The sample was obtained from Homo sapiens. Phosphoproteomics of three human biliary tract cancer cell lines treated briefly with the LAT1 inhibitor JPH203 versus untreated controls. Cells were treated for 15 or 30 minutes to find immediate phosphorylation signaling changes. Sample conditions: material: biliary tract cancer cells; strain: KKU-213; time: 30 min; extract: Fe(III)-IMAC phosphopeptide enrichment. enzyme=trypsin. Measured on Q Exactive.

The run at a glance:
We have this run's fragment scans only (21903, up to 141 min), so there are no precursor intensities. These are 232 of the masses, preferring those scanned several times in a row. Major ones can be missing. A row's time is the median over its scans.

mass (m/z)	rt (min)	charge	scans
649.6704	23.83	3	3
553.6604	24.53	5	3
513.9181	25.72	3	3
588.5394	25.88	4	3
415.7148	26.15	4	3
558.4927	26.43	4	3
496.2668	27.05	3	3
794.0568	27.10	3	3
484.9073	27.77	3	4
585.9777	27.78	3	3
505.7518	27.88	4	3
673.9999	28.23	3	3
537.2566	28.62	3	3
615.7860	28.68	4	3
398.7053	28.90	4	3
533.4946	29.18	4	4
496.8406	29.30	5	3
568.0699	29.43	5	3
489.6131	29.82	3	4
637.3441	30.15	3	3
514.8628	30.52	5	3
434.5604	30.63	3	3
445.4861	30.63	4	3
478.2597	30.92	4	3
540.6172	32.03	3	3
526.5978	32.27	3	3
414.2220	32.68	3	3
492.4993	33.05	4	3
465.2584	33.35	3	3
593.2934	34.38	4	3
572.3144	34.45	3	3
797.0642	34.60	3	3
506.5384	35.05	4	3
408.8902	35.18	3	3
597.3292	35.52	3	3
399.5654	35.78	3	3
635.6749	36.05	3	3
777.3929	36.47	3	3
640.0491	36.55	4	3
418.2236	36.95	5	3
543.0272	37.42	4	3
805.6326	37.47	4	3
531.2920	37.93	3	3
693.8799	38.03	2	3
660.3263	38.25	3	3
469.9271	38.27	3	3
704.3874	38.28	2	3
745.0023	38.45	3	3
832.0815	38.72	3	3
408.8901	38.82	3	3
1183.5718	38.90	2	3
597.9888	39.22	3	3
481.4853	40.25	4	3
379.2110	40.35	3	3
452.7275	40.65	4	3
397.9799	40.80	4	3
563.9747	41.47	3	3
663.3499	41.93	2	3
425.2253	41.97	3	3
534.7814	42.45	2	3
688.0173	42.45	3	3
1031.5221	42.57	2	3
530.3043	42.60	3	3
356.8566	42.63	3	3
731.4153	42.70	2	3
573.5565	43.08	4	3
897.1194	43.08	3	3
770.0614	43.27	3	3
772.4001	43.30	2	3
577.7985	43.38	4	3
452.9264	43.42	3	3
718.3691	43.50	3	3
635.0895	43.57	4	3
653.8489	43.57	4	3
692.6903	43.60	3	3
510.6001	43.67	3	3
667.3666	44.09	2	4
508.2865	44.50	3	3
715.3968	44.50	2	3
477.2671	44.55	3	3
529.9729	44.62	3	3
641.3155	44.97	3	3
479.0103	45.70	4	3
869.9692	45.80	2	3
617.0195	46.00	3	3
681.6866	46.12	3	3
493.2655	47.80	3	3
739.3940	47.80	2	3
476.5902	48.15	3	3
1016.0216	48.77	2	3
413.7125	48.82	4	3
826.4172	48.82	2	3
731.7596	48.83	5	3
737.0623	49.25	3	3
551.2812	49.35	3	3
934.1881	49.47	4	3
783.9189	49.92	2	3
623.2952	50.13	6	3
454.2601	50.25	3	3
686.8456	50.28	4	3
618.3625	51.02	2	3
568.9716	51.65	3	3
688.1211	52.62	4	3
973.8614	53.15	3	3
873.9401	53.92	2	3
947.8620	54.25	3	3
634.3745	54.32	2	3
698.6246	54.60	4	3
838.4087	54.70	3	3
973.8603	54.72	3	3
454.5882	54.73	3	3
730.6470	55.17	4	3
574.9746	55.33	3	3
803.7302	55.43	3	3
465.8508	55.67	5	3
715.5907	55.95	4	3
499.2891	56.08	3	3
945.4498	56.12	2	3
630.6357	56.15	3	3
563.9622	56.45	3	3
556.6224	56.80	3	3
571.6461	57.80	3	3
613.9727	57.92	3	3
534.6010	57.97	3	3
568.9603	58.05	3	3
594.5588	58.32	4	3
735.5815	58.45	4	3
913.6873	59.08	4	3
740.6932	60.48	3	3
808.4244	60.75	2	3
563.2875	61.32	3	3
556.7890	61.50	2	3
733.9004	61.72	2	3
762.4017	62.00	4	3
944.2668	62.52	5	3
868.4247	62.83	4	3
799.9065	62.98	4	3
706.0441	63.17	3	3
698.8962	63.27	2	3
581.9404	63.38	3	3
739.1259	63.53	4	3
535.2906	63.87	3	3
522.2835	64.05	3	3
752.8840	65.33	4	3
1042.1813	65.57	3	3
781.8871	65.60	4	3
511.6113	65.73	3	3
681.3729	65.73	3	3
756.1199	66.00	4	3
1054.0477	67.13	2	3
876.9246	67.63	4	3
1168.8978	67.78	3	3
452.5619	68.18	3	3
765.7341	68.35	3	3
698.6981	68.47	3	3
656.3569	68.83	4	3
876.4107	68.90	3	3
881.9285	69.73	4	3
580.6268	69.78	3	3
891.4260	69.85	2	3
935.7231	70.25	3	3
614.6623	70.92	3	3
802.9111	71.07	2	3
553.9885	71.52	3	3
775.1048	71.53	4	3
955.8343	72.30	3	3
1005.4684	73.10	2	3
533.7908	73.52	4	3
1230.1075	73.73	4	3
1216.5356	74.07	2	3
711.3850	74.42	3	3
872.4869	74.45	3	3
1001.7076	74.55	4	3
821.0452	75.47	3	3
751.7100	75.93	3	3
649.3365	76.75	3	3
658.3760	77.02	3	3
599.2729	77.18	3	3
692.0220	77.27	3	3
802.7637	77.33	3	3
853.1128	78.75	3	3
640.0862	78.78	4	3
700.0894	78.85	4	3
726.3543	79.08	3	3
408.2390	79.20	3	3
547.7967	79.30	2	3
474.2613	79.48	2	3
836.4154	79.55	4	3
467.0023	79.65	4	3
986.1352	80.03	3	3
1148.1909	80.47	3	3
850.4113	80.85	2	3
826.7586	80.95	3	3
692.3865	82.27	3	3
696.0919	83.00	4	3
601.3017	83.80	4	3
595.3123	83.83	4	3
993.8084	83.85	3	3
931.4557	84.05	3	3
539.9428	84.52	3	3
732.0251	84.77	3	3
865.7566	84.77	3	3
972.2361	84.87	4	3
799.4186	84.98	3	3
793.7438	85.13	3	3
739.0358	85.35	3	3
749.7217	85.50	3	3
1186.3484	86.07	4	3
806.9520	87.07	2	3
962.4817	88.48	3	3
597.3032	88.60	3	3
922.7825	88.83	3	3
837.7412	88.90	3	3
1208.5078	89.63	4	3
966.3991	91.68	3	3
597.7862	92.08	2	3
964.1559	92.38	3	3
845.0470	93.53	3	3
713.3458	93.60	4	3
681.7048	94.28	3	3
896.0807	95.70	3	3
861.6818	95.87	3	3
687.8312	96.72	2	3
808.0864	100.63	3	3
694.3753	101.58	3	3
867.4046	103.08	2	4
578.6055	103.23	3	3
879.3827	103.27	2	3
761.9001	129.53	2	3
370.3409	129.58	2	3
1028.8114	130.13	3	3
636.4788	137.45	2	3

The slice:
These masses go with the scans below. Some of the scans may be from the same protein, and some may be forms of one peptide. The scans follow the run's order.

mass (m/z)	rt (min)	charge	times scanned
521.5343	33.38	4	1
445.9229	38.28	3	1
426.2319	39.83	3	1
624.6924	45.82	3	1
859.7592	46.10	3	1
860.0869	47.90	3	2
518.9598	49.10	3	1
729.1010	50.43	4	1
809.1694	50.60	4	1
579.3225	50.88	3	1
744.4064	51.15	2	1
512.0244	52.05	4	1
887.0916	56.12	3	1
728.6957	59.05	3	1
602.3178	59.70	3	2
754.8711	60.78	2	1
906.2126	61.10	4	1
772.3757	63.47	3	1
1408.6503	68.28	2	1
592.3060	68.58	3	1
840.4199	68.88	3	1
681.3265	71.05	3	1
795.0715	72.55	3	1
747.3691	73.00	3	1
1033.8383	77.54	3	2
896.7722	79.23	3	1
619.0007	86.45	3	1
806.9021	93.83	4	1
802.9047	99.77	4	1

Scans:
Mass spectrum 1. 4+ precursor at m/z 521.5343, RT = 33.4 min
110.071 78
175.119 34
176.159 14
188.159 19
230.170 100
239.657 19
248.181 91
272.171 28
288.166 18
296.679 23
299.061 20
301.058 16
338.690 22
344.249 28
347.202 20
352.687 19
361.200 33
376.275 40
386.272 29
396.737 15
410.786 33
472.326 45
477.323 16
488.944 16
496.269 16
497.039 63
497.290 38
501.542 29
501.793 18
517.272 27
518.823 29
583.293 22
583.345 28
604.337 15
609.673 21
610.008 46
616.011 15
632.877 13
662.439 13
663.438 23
Top hit: [+229.1629]-RHS[+79.9663]EVETDSK[+229.1629]K[+229.1629]
P(correct): 99%
Protein: Cell growth-regulating nucleolar protein (LYAR, Q9NX58)
Peak annotations:
376.28	y1
410.79	y3^2
518.82	y5^2
583.35	y6^2
632.88	y7^2
386.27	b1
296.68	b3-H3PO4^2
361.20	b4-H3PO4^2
583.29	b8-H3PO4^2
497.04	p-H3PO4^4
517.27	p-NH3^4
110.07	imm. H
230.17	cleaved tag
497.29	p-H3PO4^4+i

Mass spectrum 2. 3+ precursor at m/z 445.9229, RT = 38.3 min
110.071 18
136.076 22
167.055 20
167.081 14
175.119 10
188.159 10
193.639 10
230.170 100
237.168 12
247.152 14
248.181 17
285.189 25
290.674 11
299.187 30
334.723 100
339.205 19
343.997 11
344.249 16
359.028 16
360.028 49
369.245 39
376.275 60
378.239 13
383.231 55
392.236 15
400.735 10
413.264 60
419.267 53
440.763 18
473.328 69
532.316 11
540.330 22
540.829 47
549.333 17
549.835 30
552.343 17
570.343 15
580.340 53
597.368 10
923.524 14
Top hit: [+229.1629]-RPNVS[+79.9663]PK[+229.1629]
P(correct): 99%
Protein: Cell growth-regulating nucleolar protein (LYAR, Q9NX58)
Peak annotations:
376.28	y1
473.33	y2
237.17	y2^2
193.64	b1^2
597.37	b3
299.19	b3^2
580.34	b3-NH3
290.67	b3-NH3^2
383.23	b5-H3PO4^2
413.26	p-H3PO4^3
230.17	cleaved tag

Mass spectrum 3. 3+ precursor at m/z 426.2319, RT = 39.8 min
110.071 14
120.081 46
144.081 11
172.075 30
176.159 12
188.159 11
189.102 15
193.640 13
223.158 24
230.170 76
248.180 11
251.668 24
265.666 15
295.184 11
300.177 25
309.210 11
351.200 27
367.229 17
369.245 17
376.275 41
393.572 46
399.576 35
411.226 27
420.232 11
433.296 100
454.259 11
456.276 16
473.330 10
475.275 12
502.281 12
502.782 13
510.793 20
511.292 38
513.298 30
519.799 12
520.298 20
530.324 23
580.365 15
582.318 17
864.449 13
Top hit: [+229.1629]-RSGS[+79.9663]FGK[+229.1629]
P(correct): 99%
Protein: Kinesin light chain 2 (KLC2, Q9H0B6)
Peak annotations:
376.28	y1
433.30	y2
580.37	y3
193.64	b1^2
530.32	b3
265.67	b3^2
456.28	b2-NH3
513.30	b3-NH3
300.18	b4-H3PO4^2
393.57	p-H3PO4^3
420.23	p-H2O^3
120.08	imm. F
230.17	cleaved tag

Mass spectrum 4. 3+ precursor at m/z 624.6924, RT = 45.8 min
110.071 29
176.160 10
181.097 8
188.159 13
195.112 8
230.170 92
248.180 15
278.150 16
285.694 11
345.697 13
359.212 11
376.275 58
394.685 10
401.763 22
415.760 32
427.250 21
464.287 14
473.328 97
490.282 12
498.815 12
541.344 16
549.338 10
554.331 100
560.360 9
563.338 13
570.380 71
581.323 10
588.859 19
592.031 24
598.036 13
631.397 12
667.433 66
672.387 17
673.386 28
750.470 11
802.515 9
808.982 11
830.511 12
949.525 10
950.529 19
Top hit: [+229.1629]-EGGK[+229.1629]PPT[+79.9663]PPPK[+229.1629]
P(correct): 99%
Protein: Pleckstrin homology domain-containing family O member 2 (PLEKHO2, Q8TD55)
Peak annotations:
376.28	y1
473.33	y2
570.38	y3
285.69	y3^2
667.43	y4
359.21	b1
830.51	b4
415.76	b4^2
464.29	b5^2
750.47	y5-H3PO4
554.33	b7-H3PO4^2
802.52	a4
592.03	p-H3PO4^3
195.11	PP internal
230.17	cleaved tag

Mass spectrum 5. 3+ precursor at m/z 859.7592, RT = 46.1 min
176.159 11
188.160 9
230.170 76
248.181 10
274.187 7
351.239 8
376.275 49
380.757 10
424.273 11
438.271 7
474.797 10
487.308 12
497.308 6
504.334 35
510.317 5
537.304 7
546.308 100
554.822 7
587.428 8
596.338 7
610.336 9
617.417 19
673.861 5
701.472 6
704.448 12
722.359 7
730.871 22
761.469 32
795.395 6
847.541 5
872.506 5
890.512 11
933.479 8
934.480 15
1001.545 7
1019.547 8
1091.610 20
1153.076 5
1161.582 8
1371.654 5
Top hit: [+229.1629]-K[+229.1629]NSSTDQGS[+79.9663]DEEGSLQK[+229.1629]
P(correct): 99%
Protein: General transcription factor 3C polypeptide 1 (GTF3C1, Q12789)
Peak annotations:
376.28	y1
504.33	y2
617.42	y3
704.45	y4
761.47	y5
890.51	y6
1019.55	y7
587.43	b1
701.47	b2
351.24	b2^2
438.27	b4^2
1091.61	b6
546.31	b6^2
610.34	b7^2
487.31	y2-NH3
872.51	y6-H2O
1001.55	y7-H2O
537.30	b6-H2O^2
730.87	b10-H3PO4^2
795.40	b11-H3PO4^2
230.17	cleaved tag

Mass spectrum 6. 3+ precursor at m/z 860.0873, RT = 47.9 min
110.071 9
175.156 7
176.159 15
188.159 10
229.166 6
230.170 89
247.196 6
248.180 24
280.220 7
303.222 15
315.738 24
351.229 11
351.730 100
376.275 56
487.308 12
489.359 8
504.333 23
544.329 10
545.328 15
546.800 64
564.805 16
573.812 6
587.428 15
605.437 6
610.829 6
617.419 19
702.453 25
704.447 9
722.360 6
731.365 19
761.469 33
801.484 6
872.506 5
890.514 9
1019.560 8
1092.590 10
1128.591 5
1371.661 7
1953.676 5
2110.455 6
Against scan 5, this peptide measures about 0.98 Da heavier. The peaks in common include scan 5's b1, y1, y2, y3, y4, y5, y6 and y7. Moved by the same mass, divided by the ion's charge: that scan's b2 to 702.45, b2^2 to 351.73.
Top hit: [+229.1629]-K[+229.1629]N[+0.9840]S[+79.9663]STDQGSDEEGSLQK[+229.1629]
P(correct): 90%
Protein: General transcription factor 3C polypeptide 1 (GTF3C1, Q12789)
Peak annotations:
376.28	y1
504.33	y2
617.42	y3
704.45	y4
761.47	y5
890.51	y6
1019.56	y7
587.43	b1
702.45	b2
351.73	b2^2
487.31	y2-NH3
872.51	y6-H2O
731.37	b10-H3PO4^2
230.17	cleaved tag

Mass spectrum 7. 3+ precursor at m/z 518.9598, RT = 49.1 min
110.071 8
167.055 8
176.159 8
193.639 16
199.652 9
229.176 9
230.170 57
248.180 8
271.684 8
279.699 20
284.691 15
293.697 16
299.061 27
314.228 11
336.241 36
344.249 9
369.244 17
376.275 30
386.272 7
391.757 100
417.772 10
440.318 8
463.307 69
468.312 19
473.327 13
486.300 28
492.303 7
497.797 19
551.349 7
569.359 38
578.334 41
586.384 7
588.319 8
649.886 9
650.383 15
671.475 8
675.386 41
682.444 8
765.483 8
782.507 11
Top hit: [+229.1629]-RVTLT[+79.9663]PDSK[+229.1629]
P(correct): 99%
Protein: Fanconi anemia group B protein (FANCB, Q8NB91)
Peak annotations:
376.28	y1
463.31	y2
578.33	y3
675.39	y4
386.27	b1
193.64	b1^2
586.38	b3
293.70	b3^2
468.31	b2-NH3
569.36	b3-NH3
284.69	b3-H2O^2
682.44	b4-NH3
782.51	b5-H3PO4
391.76	b5-H3PO4^2
497.80	b7-H3PO4^2
486.30	p-H3PO4^3
230.17	cleaved tag

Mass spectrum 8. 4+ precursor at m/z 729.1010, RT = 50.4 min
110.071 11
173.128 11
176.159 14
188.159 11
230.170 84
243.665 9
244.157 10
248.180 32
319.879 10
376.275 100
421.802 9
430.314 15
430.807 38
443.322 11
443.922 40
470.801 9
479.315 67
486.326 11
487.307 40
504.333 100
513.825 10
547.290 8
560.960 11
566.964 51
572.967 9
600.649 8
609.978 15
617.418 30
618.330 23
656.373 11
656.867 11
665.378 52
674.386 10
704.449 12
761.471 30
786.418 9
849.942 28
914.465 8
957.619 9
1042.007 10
Top hit: [+229.1629]-VRK[+229.1629]NS[+79.9663]S[+79.9663]TDQGSDEEGSLQK[+229.1629] with an M+1 precursor
P(correct): 15%
Next best: [+229.1629]-VRK[+229.1629]NS[+79.9663]STDQGS[+79.9663]DEEGSLQK[+229.1629] with an M+1 precursor, probability 10%; [+229.1629]-VRK[+229.1629]NSS[+79.9663]TDQGS[+79.9663]DEEGSLQK[+229.1629] with an M+1 precursor, probability 10%; [+229.1629]-VRK[+229.1629]NSS[+79.9663]T[+79.9663]DQGSDEEGSLQK[+229.1629] with an M+1 precursor, probability 10%; none of these, probability 55%
Positional isomers that this scan does not fully resolve.
Protein: General transcription factor 3C polypeptide 1 (GTF3C1, Q12789), if the peptide is right
Peak annotations, assuming the first:
376.28	y1
504.33	y2
617.42	y3
704.45	y4
761.47	y5
421.80	b3^2
486.33	y2-H2O
487.31	y2-NH3
244.16	y2-NH3^2
230.17	cleaved tag

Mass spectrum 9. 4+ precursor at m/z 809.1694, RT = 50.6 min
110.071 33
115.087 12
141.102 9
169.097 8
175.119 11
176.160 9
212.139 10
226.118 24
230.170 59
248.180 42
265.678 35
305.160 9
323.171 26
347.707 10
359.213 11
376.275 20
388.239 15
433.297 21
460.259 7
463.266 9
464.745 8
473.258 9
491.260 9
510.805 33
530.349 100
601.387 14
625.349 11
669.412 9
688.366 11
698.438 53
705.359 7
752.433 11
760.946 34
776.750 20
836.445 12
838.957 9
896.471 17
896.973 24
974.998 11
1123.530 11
Top hit: [+229.1629]-ETTSGTSTEPVK[+229.1629]NS[+79.9663]SPAPPQPAPGK[+229.1629] with an M+1 precursor
P(correct): 90%
Peak annotations:
376.28	y1
433.30	y2
530.35	y3
265.68	y3^2
601.39	y4
698.44	y5
510.81	y8^2
359.21	b1
460.26	b2
705.36	b5
1123.53	b9
838.96	b12^2
141.10	PA-CO internal
169.10	PA internal
226.12	PQ internal
323.17	PPQ internal
491.26	PAPPQ internal
230.17	cleaved tag

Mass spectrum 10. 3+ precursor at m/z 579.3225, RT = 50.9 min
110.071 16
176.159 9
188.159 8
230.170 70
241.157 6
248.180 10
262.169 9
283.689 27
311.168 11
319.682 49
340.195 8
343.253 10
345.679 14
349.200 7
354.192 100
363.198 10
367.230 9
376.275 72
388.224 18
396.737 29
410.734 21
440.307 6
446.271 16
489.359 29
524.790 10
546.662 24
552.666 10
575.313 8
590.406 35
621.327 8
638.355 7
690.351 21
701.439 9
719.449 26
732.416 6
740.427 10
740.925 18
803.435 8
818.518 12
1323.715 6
Top hit: [+229.1629]-HRDS[+79.9663]IVETLK[+229.1629]
P(correct): 99%
Protein: ATP-dependent RNA helicase DHX29 (DHX29, Q7Z478)
Peak annotations:
376.28	y1
489.36	y2
590.41	y3
719.45	y4
818.52	y5
367.23	b1
262.17	b2^2
638.36	b3
319.68	b3^2
701.44	y4-H2O
621.33	b3-NH3
311.17	b3-NH3^2
354.19	b4-H3PO4^2
410.73	b5-H3PO4^2
524.79	b7-H3PO4^2
575.31	b8-H3PO4^2
546.66	p-H3PO4^3
110.07	imm. H
230.17	cleaved tag

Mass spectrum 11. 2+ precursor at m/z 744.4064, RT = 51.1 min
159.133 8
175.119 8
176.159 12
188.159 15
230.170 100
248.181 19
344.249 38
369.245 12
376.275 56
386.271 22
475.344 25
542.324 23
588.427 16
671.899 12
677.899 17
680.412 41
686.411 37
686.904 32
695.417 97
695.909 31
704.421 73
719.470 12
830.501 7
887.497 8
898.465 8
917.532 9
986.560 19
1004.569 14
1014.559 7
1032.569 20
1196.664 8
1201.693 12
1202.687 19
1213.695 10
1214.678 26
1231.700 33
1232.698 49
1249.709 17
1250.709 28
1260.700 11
Top hit: [+229.1629]-RSS[+79.9663]EMLVK[+229.1629]
P(correct): 90%
Next best: [+229.1629]-RS[+79.9663]SEMLVK[+229.1629], probability 5%
Positional isomers that this scan does not fully resolve.
Protein: Kinesin light chain 2 (KLC2, Q9H0B6)
Peak annotations, assuming the first:
376.28	y1
475.34	y2
588.43	y3
719.47	y4
386.27	b1
830.50	y5-H2O
917.53	y6-H3PO4
1004.57	y7-H3PO4
542.32	b3-H3PO4
1014.56	b7-H3PO4
695.42	p-H3PO4^2
230.17	cleaved tag

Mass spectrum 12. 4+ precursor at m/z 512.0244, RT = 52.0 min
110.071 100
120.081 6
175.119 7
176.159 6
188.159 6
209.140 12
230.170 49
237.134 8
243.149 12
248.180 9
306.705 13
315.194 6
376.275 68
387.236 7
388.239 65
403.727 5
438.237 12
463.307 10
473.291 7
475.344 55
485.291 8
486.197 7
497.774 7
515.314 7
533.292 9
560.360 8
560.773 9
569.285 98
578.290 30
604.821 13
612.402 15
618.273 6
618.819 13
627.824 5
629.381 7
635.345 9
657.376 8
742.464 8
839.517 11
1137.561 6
Top hit: [+229.1629]-ERHPGS[+79.9663]FDVVHVK[+229.1629]
P(correct): 99%
Protein: Small ribosomal subunit protein eS4, X isoform (RPS4X, P62701) (or a close relative)
Peak annotations:
376.28	y1
475.34	y2
612.40	y3
306.71	y3^2
515.31	b2
403.73	b5^2
618.27	b8^2
635.35	b3-NH3
438.24	b6-H3PO4^2
1137.56	b8-H3PO4
569.29	b8-H3PO4^2
618.82	b9-H3PO4^2
209.14	VH-CO internal
237.13	VH internal
110.07	imm. H
120.08	imm. F
230.17	cleaved tag

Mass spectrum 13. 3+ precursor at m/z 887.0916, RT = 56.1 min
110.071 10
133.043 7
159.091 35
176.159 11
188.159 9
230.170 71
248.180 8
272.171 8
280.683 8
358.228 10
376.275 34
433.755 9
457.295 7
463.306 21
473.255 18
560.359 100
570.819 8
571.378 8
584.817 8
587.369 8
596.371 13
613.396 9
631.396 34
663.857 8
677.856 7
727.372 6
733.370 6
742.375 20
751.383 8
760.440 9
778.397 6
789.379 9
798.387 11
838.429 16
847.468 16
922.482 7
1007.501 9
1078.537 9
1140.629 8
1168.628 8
Top hit: [+229.1629]-AGVRPSS[+79.9663]SGSAWEAC[+57.0215]SEAPSK[+229.1629]
P(correct): 50%
Next best: [+229.1629]-AGVRPS[+79.9663]SSGSAWEAC[+57.0215]SEAPSK[+229.1629], probability 35%
Positional isomers that this scan does not fully resolve.
Protein: General transcription factor 3C polypeptide 1 (GTF3C1, Q12789)
Peak annotations, assuming the first:
376.28	y1
463.31	y2
560.36	y3
280.68	y3^2
631.40	y4
760.44	y5
847.47	y6
1007.50	y7
1078.54	y8
358.23	b2
457.30	b3
613.40	b4
272.17	y3-NH3^2
596.37	b4-NH3
433.76	b7-H3PO4^2
1168.63	b11-H3PO4
584.82	b11-H3PO4^2
677.86	b12-H3PO4^2
742.38	b13-H3PO4^2
133.04	imm. C(cam)
159.09	imm. W
230.17	cleaved tag

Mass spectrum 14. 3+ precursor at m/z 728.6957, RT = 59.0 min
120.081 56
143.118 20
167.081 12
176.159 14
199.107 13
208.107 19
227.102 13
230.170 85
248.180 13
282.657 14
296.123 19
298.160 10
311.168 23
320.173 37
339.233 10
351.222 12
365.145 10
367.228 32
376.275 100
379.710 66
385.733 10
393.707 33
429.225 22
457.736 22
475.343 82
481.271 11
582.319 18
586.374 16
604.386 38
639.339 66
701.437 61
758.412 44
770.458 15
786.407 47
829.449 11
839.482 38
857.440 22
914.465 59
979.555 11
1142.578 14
Top hit: [+229.1629]-HGGTGFAGIDSSS[+79.9663]PEVK[+229.1629]
P(correct): 95%
Protein: Poly(rC)-binding protein 1 (PCBP1, Q15365)
Peak annotations:
376.28	y1
475.34	y2
604.39	y3
701.44	y4
351.22	y4^2
367.23	b1
481.27	b3
582.32	b4
639.34	b5
320.17	b5^2
786.41	b6
393.71	b6^2
857.44	b7
429.23	b7^2
914.47	b8
457.74	b8^2
1142.58	b10
586.37	y3-H2O
770.46	y5-H3PO4
385.73	y5-H3PO4^2
282.66	b4-H2O^2
311.17	b5-H2O^2
339.23	a1
758.41	a6
829.45	a7
199.11	PE-CO internal
227.10	PE internal
120.08	imm. F
230.17	cleaved tag

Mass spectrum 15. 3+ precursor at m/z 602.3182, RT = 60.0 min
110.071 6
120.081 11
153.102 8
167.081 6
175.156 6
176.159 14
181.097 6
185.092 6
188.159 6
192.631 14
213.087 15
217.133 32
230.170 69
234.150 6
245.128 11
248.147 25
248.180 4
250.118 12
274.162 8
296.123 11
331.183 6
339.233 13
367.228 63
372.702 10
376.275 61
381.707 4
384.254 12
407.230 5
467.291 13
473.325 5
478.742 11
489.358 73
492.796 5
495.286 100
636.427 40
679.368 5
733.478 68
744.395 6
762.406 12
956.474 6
Top hit: [+229.1629]-HQPST[+79.9663]PDPFLK[+229.1629]
P(correct): 80%
Next best: [+229.1629]-HQPS[+79.9663]TPDPFLK[+229.1629], probability 20%
Positional isomers that this scan does not fully resolve.
Protein: Histone-lysine N-methyltransferase 2D (KMT2D, O14686)
Peak annotations, assuming the first:
376.28	y1
489.36	y2
636.43	y3
733.48	y4
367.23	b1
495.29	b2
248.15	b2^2
679.37	b4
331.18	b4-H2O^2
762.41	b5-H3PO4
381.71	b5-H3PO4^2
339.23	a1
467.29	a2
167.08	PS-H2O internal
185.09	PS internal
213.09	PD internal
217.13	PF-CO internal
245.13	PF internal
110.07	imm. H
120.08	imm. F
230.17	cleaved tag

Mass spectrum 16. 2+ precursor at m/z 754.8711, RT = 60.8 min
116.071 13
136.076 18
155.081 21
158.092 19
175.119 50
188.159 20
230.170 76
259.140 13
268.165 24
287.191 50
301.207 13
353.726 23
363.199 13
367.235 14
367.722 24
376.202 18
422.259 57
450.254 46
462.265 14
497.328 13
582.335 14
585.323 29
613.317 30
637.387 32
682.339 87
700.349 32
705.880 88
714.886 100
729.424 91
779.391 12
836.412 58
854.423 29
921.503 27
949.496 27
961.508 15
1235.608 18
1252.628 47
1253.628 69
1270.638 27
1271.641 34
Top hit: [+229.1629]-GYYS[+79.9663]PGIVSTR
P(correct): 99%
Protein: General transcription factor 3C polypeptide 1 (GTF3C1, Q12789)
Peak annotations:
175.12	y1
363.20	y3
462.27	y4
729.42	y7
287.19	b1
450.25	b2
613.32	b3
158.09	y1-NH3
259.14	y2-NH3
961.51	y9-H3PO4
682.34	b4-H3PO4
779.39	b5-H3PO4
836.41	b6-H3PO4
949.50	b7-H3PO4
422.26	a2
585.32	a3
705.88	p-H3PO4^2
155.08	PG internal
268.17	PGI internal
367.24	PGIV internal
136.08	imm. Y
230.17	cleaved tag

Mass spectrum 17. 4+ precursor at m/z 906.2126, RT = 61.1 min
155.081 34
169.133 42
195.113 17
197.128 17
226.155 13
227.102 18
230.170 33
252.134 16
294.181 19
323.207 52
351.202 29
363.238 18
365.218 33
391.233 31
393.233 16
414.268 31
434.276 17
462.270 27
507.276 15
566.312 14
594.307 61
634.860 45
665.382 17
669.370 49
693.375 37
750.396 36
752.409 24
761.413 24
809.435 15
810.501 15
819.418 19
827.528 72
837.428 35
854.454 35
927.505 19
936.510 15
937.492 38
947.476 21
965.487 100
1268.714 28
Top hit: [+229.1629]-YGGSVGSQPPPVAPEPGPVPSS[+79.9663]PSQEPPTK[+229.1629]R
P(correct): 85%
Next best: none of these, probability 15%
Protein: UBX domain-containing protein 1 (UBXN1, Q04323)
Peak annotations:
827.53	y5
414.27	y5^2
1268.71	y9
634.86	y9^2
393.23	b1
507.28	b3
594.31	b4
693.38	b5
750.40	b6
837.43	b7
965.49	b8
810.50	y5-NH3
669.37	y10-H3PO4^2
761.41	y12-H3PO4^2
936.51	y16-H3PO4^2
819.42	b7-H2O
947.48	b8-H2O
566.31	a4
665.38	a5
809.44	a7
937.49	a8
155.08	PG internal
169.13	PV-CO internal
195.11	PP internal
197.13	PV internal
227.10	PE internal
252.13	PGP internal
294.18	PPV internal
351.20	PGPV internal
365.22	PPVA internal
391.23	PPPV internal
462.27	PPPVA internal
230.17	cleaved tag

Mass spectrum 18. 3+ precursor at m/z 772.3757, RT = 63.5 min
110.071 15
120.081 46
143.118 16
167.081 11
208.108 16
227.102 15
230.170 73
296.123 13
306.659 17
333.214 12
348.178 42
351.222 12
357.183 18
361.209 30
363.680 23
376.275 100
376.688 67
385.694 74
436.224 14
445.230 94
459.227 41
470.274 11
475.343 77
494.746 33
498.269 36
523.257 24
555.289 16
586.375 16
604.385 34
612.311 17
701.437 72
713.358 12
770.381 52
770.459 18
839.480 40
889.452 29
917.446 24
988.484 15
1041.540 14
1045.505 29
Compared with scan 14, this peptide measures about 131.04 Da heavier. Shared peaks include that scan's y1, y2, y3, y4 and y4^2. Moved by the same mass, divided by the ion's charge: that scan's b1 to 498.27 (b2 here), b3 to 612.31 (b4 here), b4 to 713.36 (b5 here), b5 to 770.38 (b6 here), b5^2 to 385.69 (b6^2 here).
Top hit: [+229.1629]-MHGGTGFAGIDSSS[+79.9663]PEVK[+229.1629]
P(correct): 85%
Next best: [+229.1629]-MHGGTGFAGIDS[+79.9663]SSPEVK[+229.1629], probability 10%
Positional isomers that this scan does not fully resolve.
Protein: Poly(rC)-binding protein 1 (PCBP1, Q15365)
Peak annotations, assuming the first:
376.28	y1
475.34	y2
604.39	y3
701.44	y4
351.22	y4^2
361.21	b1
498.27	b2
555.29	b3
612.31	b4
306.66	b4^2
713.36	b5
357.18	b5^2
770.38	b6
385.69	b6^2
917.45	b7
459.23	b7^2
988.48	b8
494.75	b8^2
1045.51	b9
523.26	b9^2
586.38	y3-H2O
770.46	y5-H3PO4
348.18	b5-H2O^2
376.69	b6-H2O^2
333.21	a1
470.27	a2
889.45	a7
227.10	PE internal
110.07	imm. H
120.08	imm. F
230.17	cleaved tag

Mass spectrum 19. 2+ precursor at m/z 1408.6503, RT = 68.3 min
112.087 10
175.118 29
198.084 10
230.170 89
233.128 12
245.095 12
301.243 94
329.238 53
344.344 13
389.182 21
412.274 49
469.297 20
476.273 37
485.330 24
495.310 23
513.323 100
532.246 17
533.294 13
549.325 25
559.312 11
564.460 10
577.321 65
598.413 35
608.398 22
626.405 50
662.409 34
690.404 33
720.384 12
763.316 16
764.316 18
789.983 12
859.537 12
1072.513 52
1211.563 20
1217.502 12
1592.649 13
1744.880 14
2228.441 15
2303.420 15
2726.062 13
Top hit: [+229.1629]-VM[+15.9949]TIPYQPM[+15.9949]PASS[+79.9663]PVIC[+57.0215]AGGQDR
P(correct): 55%
Next best: [+229.1629]-VM[+15.9949]TIPY[+79.9663]QPM[+15.9949]PASSPVIC[+57.0215]AGGQDR, probability 30%; [+229.1629]-VM[+15.9949]TIPYQPM[+15.9949]PAS[+79.9663]SPVIC[+57.0215]AGGQDR, probability 5%
Positional isomers that this scan does not fully resolve.
Protein: Poly(rC)-binding protein 1 (PCBP1, Q15365)
Peak annotations, assuming the first:
175.12	y1
532.25	y5
763.32	y7
1072.51	y10
329.24	b1
476.27	b2
577.32	b3
690.40	b4
412.27	b2-CH4SO
513.32	b3-CH4SO
559.31	b3-H2O
626.41	b4-CH4SO
301.24	a1
549.33	a3
662.41	a4
389.18	PYQ internal
112.09	imm. R-NH3
230.17	cleaved tag

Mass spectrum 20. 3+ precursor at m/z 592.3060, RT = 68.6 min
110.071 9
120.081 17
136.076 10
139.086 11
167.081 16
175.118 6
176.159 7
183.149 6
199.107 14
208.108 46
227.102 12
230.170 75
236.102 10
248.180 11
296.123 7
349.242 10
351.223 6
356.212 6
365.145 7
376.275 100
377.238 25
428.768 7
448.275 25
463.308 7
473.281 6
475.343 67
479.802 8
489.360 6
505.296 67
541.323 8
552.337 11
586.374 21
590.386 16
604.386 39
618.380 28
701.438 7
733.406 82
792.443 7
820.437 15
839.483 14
Compared with scan 14, this peptide measures about 409.17 Da lighter. The peaks in common include scan 14's y1, y2, y3, y4 and y4^2. Shifted by that mass: that scan's b6 to 377.24 (b1 here), b7 to 448.28 (b2 here), b8 to 505.30 (b3 here), b10 to 733.41 (b5 here).
Top hit: [+229.1629]-FAGIDSSS[+79.9663]PEVK[+229.1629]
P(correct): 80%
Next best: [+229.1629]-FAGIDSS[+79.9663]SPEVK[+229.1629], probability 15%
Positional isomers that this scan does not fully resolve.
Protein: Poly(rC)-binding protein 1 (PCBP1, Q15365)
Peak annotations, assuming the first:
376.28	y1
475.34	y2
604.39	y3
701.44	y4
351.22	y4^2
377.24	b1
448.28	b2
505.30	b3
618.38	b4
733.41	b5
820.44	b6
586.37	y3-H2O
349.24	a1
590.39	a4
792.44	a6
199.11	PE-CO internal
227.10	PE internal
120.08	imm. F
230.17	cleaved tag

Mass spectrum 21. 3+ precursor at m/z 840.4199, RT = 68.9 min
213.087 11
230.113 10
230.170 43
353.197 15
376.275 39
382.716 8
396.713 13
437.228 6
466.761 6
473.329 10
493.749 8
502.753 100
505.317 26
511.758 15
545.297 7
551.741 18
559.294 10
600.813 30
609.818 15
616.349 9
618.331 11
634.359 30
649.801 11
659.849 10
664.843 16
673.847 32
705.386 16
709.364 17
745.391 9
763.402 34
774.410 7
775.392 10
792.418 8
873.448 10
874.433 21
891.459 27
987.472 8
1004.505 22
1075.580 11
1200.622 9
Top hit: [+229.1629]-RSYS[+79.9663]SPDITQAIQEEEK[+229.1629]
P(correct): 75%
Next best: [+229.1629]-RS[+79.9663]YSSPDITQAIQEEEK[+229.1629], probability 15%; [+229.1629]-RSYSS[+79.9663]PDITQAIQEEEK[+229.1629], probability 10%
Positional isomers that this scan does not fully resolve.
Protein: Ubiquitin carboxyl-terminal hydrolase 8 (USP8, P40818)
Peak annotations, assuming the first:
376.28	y1
505.32	y2
634.36	y3
763.40	y4
891.46	y5
1075.58	y7
551.74	b7^2
616.35	y3-H2O
745.39	y4-H2O
873.45	y5-H2O
874.43	y5-NH3
437.23	y5-H2O^2
705.39	b4-H3PO4
353.20	b4-H3PO4^2
792.42	b5-H3PO4
396.71	b5-H3PO4^2
1004.51	b7-H3PO4
502.75	b7-H3PO4^2
559.29	b8-H3PO4^2
609.82	b9-H3PO4^2
649.80	b9-H2O^2
673.85	b10-H3PO4^2
709.36	b11-H3PO4^2
213.09	PD internal
230.11	TQ internal
230.17	cleaved tag

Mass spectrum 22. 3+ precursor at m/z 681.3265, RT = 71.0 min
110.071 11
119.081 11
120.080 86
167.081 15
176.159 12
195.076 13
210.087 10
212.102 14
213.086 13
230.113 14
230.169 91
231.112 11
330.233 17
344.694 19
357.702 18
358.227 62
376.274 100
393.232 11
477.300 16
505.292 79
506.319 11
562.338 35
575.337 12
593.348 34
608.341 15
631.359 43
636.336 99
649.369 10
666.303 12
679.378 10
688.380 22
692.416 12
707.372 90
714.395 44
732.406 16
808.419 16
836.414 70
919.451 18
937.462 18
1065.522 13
Top hit: [+229.1629]-QFMAETQFTS[+79.9663]GEK[+229.1629]
P(correct): 60%
Next best: [+229.1629]-QFMAETQFT[+79.9663]SGEK[+229.1629], probability 40%
Positional isomers that this scan does not fully resolve.
Protein: Caprin-1 (CAPRIN1, Q14444)
Peak annotations, assuming the first:
376.27	y1
562.34	y3
358.23	b1
505.29	b2
636.34	b3
707.37	b4
836.41	b5
937.46	b6
1065.52	b7
631.36	y4-H3PO4
732.41	y5-H3PO4
919.45	b6-H2O
330.23	a1
477.30	a2
608.34	a3
679.38	a4
808.42	a5
212.10	TQ-H2O internal
230.11	TQ internal
120.08	imm. F
230.17	cleaved tag

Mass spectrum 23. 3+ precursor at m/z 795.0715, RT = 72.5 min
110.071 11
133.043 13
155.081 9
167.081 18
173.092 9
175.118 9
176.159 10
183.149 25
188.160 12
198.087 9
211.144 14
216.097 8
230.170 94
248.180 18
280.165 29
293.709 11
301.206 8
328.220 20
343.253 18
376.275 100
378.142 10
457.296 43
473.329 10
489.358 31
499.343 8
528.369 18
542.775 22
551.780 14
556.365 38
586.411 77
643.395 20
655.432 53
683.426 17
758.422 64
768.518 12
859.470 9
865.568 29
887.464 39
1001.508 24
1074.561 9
Top hit: [+229.1629]-LNVSDENTASC[+57.0215]PLS[+79.9663]PIK[+229.1629]
P(correct): 99%
Protein: Isoform 3 of Ligand-dependent nuclear receptor corepressor-like protein (LCORL, Q8N3X6-3)
Peak annotations:
376.28	y1
489.36	y2
586.41	y3
293.71	y3^2
343.25	b1
457.30	b2
556.37	b3
643.40	b4
758.42	b5
887.46	b6
1001.51	b7
655.43	y4-H3PO4
328.22	y4-H3PO4^2
768.52	y5-H3PO4
865.57	y6-H3PO4
528.37	a3
859.47	a6
155.08	TA-H2O internal
173.09	TA internal
183.15	PL-CO internal
198.09	NT-H2O internal
211.14	PL internal
216.10	NT internal
378.14	PLS[+79.9663] internal
133.04	imm. C(cam)
230.17	cleaved tag

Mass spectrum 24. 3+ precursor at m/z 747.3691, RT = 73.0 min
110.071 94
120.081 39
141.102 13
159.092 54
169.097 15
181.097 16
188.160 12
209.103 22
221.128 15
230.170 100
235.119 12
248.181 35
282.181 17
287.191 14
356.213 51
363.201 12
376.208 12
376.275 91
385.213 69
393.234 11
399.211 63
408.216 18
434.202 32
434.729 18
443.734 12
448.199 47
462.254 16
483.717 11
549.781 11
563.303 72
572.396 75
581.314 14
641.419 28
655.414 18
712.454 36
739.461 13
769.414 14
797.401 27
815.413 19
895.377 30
Top hit: [+229.1629]-GS[+79.9663]PSQEWVIHAS[+79.9663]PVK[+229.1629]
P(correct): 95%
Protein: Kinesin-like protein KIF24 (KIF24, Q5T7B8)
Peak annotations:
376.28	y1
572.40	y3
287.19	b1
895.38	b6
641.42	y4-H3PO4
712.45	y5-H3PO4
356.21	b2-H3PO4
797.40	b6-H3PO4
110.07	imm. H
159.09	imm. W
230.17	cleaved tag

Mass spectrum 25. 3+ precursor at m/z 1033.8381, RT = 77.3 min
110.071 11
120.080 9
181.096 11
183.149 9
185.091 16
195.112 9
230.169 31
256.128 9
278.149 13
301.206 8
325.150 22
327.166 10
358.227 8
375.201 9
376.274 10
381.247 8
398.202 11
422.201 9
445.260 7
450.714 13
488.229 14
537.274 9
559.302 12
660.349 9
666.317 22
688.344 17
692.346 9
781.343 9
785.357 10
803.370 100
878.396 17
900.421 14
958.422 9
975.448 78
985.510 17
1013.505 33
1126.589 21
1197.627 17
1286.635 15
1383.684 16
Top hit: [+229.1629]-AGSNEDPILAPSGT[+79.9663]PPPTIPPDETFGGR
P(correct): 70%
Next best: [+229.1629]-AGSNEDPILAPS[+79.9663]GTPPPTIPPDETFGGR, probability 25%
Positional isomers that this scan does not fully resolve.
Protein: Proline-, glutamic acid- and leucine-rich protein 1 (PELP1, Q8IZL8)
Peak annotations, assuming the first:
537.27	y5
666.32	y6
781.34	y7
878.40	y8
975.45	y9
488.23	y9^2
1286.64	y12
1383.68	y13
692.35	y13^2
301.21	b1
358.23	b2
445.26	b3
559.30	b4
688.34	b5
803.37	b6
900.42	b7
1013.51	b8
1126.59	b9
1197.63	b10
325.15	y6-NH3^2
958.42	y9-NH3
785.36	b6-H2O
660.35	a5
985.51	a8
185.09	PS internal
195.11	PP internal
256.13	APS internal
120.08	imm. F
230.17	cleaved tag

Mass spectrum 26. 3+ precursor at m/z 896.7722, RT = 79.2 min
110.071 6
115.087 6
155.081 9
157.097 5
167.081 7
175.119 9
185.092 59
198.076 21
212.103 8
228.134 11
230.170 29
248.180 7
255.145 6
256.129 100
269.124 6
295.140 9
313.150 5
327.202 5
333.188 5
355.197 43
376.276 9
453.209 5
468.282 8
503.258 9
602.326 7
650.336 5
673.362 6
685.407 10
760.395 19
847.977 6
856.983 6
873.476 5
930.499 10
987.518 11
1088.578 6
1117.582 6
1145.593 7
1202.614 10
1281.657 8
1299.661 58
Top hit: [+42.0106]-AAAVLSGPS[+79.9663]AGSAAGVPGGTGGLSAVSSGPR
P(correct): 35%
Next best: [+42.0106]-AAAVLS[+79.9663]GPSAGSAAGVPGGTGGLSAVSSGPR, probability 35%; [+42.0106]-AAAVLSGPSAGS[+79.9663]AAGVPGGTGGLSAVSSGPR, probability 30%
Positional isomers that this scan does not fully resolve.
Protein: Proline-, glutamic acid- and leucine-rich protein 1 (PELP1, Q8IZL8)
Peak annotations, assuming the first:
175.12	y1
503.26	y5
602.33	y6
673.36	y7
760.40	y8
873.48	y9
930.50	y10
987.52	y11
1088.58	y12
1145.59	y13
1202.61	y14
1299.66	y15
650.34	y15^2
185.09	b2
256.13	b3
355.20	b4
468.28	b5
255.15	y2-NH3
1281.66	y15-H2O
167.08	b2-H2O
157.10	a2
228.13	a3
327.20	a4
155.08	GP internal
212.10	PGG internal
313.15	PGGT internal

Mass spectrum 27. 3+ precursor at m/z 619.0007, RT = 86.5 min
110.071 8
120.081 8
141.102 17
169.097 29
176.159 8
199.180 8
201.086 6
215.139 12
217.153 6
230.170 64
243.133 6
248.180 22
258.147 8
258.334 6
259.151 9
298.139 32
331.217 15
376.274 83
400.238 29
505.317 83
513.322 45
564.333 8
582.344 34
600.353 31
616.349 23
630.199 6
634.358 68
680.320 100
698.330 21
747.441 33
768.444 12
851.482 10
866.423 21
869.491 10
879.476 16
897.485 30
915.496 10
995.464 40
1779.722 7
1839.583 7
Top hit: [+229.1629]-TS[+79.9663]LSPAEILEEK[+229.1629]
P(correct): 98%
Protein: BICD family-like cargo adapter 2 (BICDL2, A1A5D9)
Peak annotations:
376.27	y1
505.32	y2
634.36	y3
747.44	y4
331.22	b1
698.33	b4
866.42	b6
995.46	b7
616.35	y3-H2O
400.24	b2-H3PO4
513.32	b3-H3PO4
600.35	b4-H3PO4
680.32	b4-H2O
768.44	b6-H3PO4
897.49	b7-H3PO4
141.10	PA-CO internal
169.10	PA internal
201.09	AE internal
215.14	EI-CO internal
243.13	EI internal
298.14	PAE internal
230.17	cleaved tag

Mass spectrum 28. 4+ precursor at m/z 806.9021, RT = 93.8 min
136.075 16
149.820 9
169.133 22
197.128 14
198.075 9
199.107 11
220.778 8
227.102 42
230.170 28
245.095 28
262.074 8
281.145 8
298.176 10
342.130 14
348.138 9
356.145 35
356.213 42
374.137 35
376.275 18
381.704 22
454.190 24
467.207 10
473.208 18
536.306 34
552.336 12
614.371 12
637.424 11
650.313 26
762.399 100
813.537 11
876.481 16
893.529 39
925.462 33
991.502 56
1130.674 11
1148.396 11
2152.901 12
Top hit: [+229.1629]-GS[+79.9663]PVLLDPEELAPVTPM[+15.9949]EVYPEC[+57.0215]K[+229.1629]
P(correct): 90%
Protein: Histone-lysine N-methyltransferase 2D (KMT2D, O14686)
Peak annotations:
376.28	y1
536.31	y2
762.40	y4
381.70	y4^2
925.46	y5
454.19	b2
650.31	b4
876.48	b6
991.50	b7
356.21	b2-H3PO4
552.34	b4-H3PO4
893.53	b7-H3PO4
169.13	PV-CO internal
197.13	PV internal
199.11	TP internal
227.10	PE internal
245.10	PM[+15.9949] internal
298.18	PVT internal
342.13	DPE internal
356.15	PEE internal
374.14	PM[+15.9949]E internal
473.21	PM[+15.9949]EV internal
136.08	imm. Y
230.17	cleaved tag

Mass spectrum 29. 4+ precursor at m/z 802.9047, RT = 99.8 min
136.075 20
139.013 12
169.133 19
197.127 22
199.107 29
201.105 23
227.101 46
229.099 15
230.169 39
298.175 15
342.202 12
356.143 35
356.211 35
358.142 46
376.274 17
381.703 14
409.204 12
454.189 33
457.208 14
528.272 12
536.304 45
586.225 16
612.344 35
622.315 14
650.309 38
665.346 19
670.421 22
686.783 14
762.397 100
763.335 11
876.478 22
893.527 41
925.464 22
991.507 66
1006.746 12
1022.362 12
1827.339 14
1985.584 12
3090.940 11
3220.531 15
Compared with scan 28, the neutral mass is about 15.99 Da lighter. Recurring here: scan 28's b4, b6, b7, y1, y2, y4, y4^2 and y5.
Top hit: [+229.1629]-GS[+79.9663]PVLLDPEELAPVTPMEVYPEC[+57.0215]K[+229.1629]
P(correct): 90%
Protein: Histone-lysine N-methyltransferase 2D (KMT2D, O14686)
Peak annotations:
376.27	y1
536.30	y2
665.35	y3
762.40	y4
381.70	y4^2
925.46	y5
454.19	b2
650.31	b4
876.48	b6
991.51	b7
356.21	b2-H3PO4
893.53	b7-H3PO4
622.32	a4
169.13	PV-CO internal
197.13	PV internal
199.11	TP internal
201.11	PM-CO internal
227.10	PE internal
229.10	PM internal
298.18	PVT internal
342.20	LLD internal
356.14	PEE internal
358.14	PME internal
457.21	PMEV internal
136.08	imm. Y
230.17	cleaved tag

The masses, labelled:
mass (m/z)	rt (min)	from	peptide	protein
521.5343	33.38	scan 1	[+229.1629]-RHS[+79.9663]EVETDSK[+229.1629]K[+229.1629]	LYAR
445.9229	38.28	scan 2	[+229.1629]-RPNVS[+79.9663]PK[+229.1629]	LYAR
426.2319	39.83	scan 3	[+229.1629]-RSGS[+79.9663]FGK[+229.1629]	KLC2
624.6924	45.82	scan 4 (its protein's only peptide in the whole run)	[+229.1629]-EGGK[+229.1629]PPT[+79.9663]PPPK[+229.1629]	PLEKHO2 (rests on one peptide)
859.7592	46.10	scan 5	[+229.1629]-K[+229.1629]NSSTDQGS[+79.9663]DEEGSLQK[+229.1629]	GTF3C1
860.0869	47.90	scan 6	[+229.1629]-K[+229.1629]N[+0.9840]S[+79.9663]STDQGSDEEGSLQK[+229.1629]	GTF3C1
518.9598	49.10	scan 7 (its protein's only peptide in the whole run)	[+229.1629]-RVTLT[+79.9663]PDSK[+229.1629]	FANCB (rests on one peptide)
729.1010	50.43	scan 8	[+229.1629]-VRK[+229.1629]NS[+79.9663]S[+79.9663]TDQGSDEEGSLQK[+229.1629] with an M+1 precursor (only a guess)	GTF3C1, if the peptide is right
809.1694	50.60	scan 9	[+229.1629]-ETTSGTSTEPVK[+229.1629]NS[+79.9663]SPAPPQPAPGK[+229.1629] with an M+1 precursor	-
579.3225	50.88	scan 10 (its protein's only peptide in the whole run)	[+229.1629]-HRDS[+79.9663]IVETLK[+229.1629]	DHX29 (rests on one peptide)
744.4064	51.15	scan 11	[+229.1629]-RSS[+79.9663]EMLVK[+229.1629] (site uncertain)	KLC2
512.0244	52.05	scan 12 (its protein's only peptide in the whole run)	[+229.1629]-ERHPGS[+79.9663]FDVVHVK[+229.1629]	RPS4X (or a close relative) (rests on one peptide)
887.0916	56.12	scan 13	[+229.1629]-AGVRPSS[+79.9663]SGSAWEAC[+57.0215]SEAPSK[+229.1629] (site uncertain)	GTF3C1
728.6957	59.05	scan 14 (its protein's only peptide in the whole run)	[+229.1629]-HGGTGFAGIDSSS[+79.9663]PEVK[+229.1629]	PCBP1 (rests on one peptide)
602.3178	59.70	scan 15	[+229.1629]-HQPST[+79.9663]PDPFLK[+229.1629] (site uncertain)	KMT2D
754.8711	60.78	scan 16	[+229.1629]-GYYS[+79.9663]PGIVSTR	GTF3C1
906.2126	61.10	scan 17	[+229.1629]-YGGSVGSQPPPVAPEPGPVPSS[+79.9663]PSQEPPTK[+229.1629]R	UBXN1
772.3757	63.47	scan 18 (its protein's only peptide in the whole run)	[+229.1629]-MHGGTGFAGIDSSS[+79.9663]PEVK[+229.1629] (site uncertain)	PCBP1 (rests on one peptide)
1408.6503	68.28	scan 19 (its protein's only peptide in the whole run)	[+229.1629]-VM[+15.9949]TIPYQPM[+15.9949]PASS[+79.9663]PVIC[+57.0215]AGGQDR (site uncertain)	PCBP1 (rests on one peptide)
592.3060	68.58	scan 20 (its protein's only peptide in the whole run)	[+229.1629]-FAGIDSSS[+79.9663]PEVK[+229.1629] (site uncertain)	PCBP1 (rests on one peptide)
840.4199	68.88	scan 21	[+229.1629]-RSYS[+79.9663]SPDITQAIQEEEK[+229.1629] (site uncertain)	USP8
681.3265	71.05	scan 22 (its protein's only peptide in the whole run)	[+229.1629]-QFMAETQFTS[+79.9663]GEK[+229.1629] (site uncertain)	CAPRIN1 (rests on one peptide)
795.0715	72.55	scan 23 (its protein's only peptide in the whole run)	[+229.1629]-LNVSDENTASC[+57.0215]PLS[+79.9663]PIK[+229.1629]	LCORL (rests on one peptide)
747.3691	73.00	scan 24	[+229.1629]-GS[+79.9663]PSQEWVIHAS[+79.9663]PVK[+229.1629]	KIF24
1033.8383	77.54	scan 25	[+229.1629]-AGSNEDPILAPSGT[+79.9663]PPPTIPPDETFGGR (site uncertain)	PELP1
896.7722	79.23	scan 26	[+42.0106]-AAAVLSGPS[+79.9663]AGSAAGVPGGTGGLSAVSSGPR (site uncertain)	PELP1
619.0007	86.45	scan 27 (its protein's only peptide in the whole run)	[+229.1629]-TS[+79.9663]LSPAEILEEK[+229.1629]	BICDL2 (rests on one peptide)
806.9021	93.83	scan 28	[+229.1629]-GS[+79.9663]PVLLDPEELAPVTPM[+15.9949]EVYPEC[+57.0215]K[+229.1629]	KMT2D
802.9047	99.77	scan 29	[+229.1629]-GS[+79.9663]PVLLDPEELAPVTPMEVYPEC[+57.0215]K[+229.1629]	KMT2D

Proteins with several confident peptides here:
- Scans 1 and 2: 2 peptides of Cell growth-regulating nucleolar protein (LYAR, Q9NX58). These scans cover residues 87-93 and 274-284 of its 379 residues.
- Scans 3 and 11: 2 peptides of Kinesin light chain 2 (KLC2, Q9H0B6). These scans cover residues 542-548 and 555-562 of its 622 residues.
- Scans 5, 6, 13 and 16: 3 peptides of General transcription factor 3C polypeptide 1 (GTF3C1, Q12789). These scans cover residues 839-859, 1060-1076 and 1650-1660 of its 2109 residues. Scan 8 may belong here too.
- Scans 14, 18, 19 and 20: 4 peptides of Poly(rC)-binding protein 1 (PCBP1, Q15365). These scans cover residues 178-200 and 251-268 of its 356 residues.
- Scans 15, 28 and 29: 2 peptides of Histone-lysine N-methyltransferase 2D (KMT2D, O14686). These scans cover residues 1150-1173 and 2236-2246 of its 5537 residues.
- Scans 25 and 26: 2 peptides of Proline-, glutamic acid- and leucine-rich protein 1 (PELP1, Q8IZL8). These scans cover residues 2-32 and 732-759 of its 1130 residues.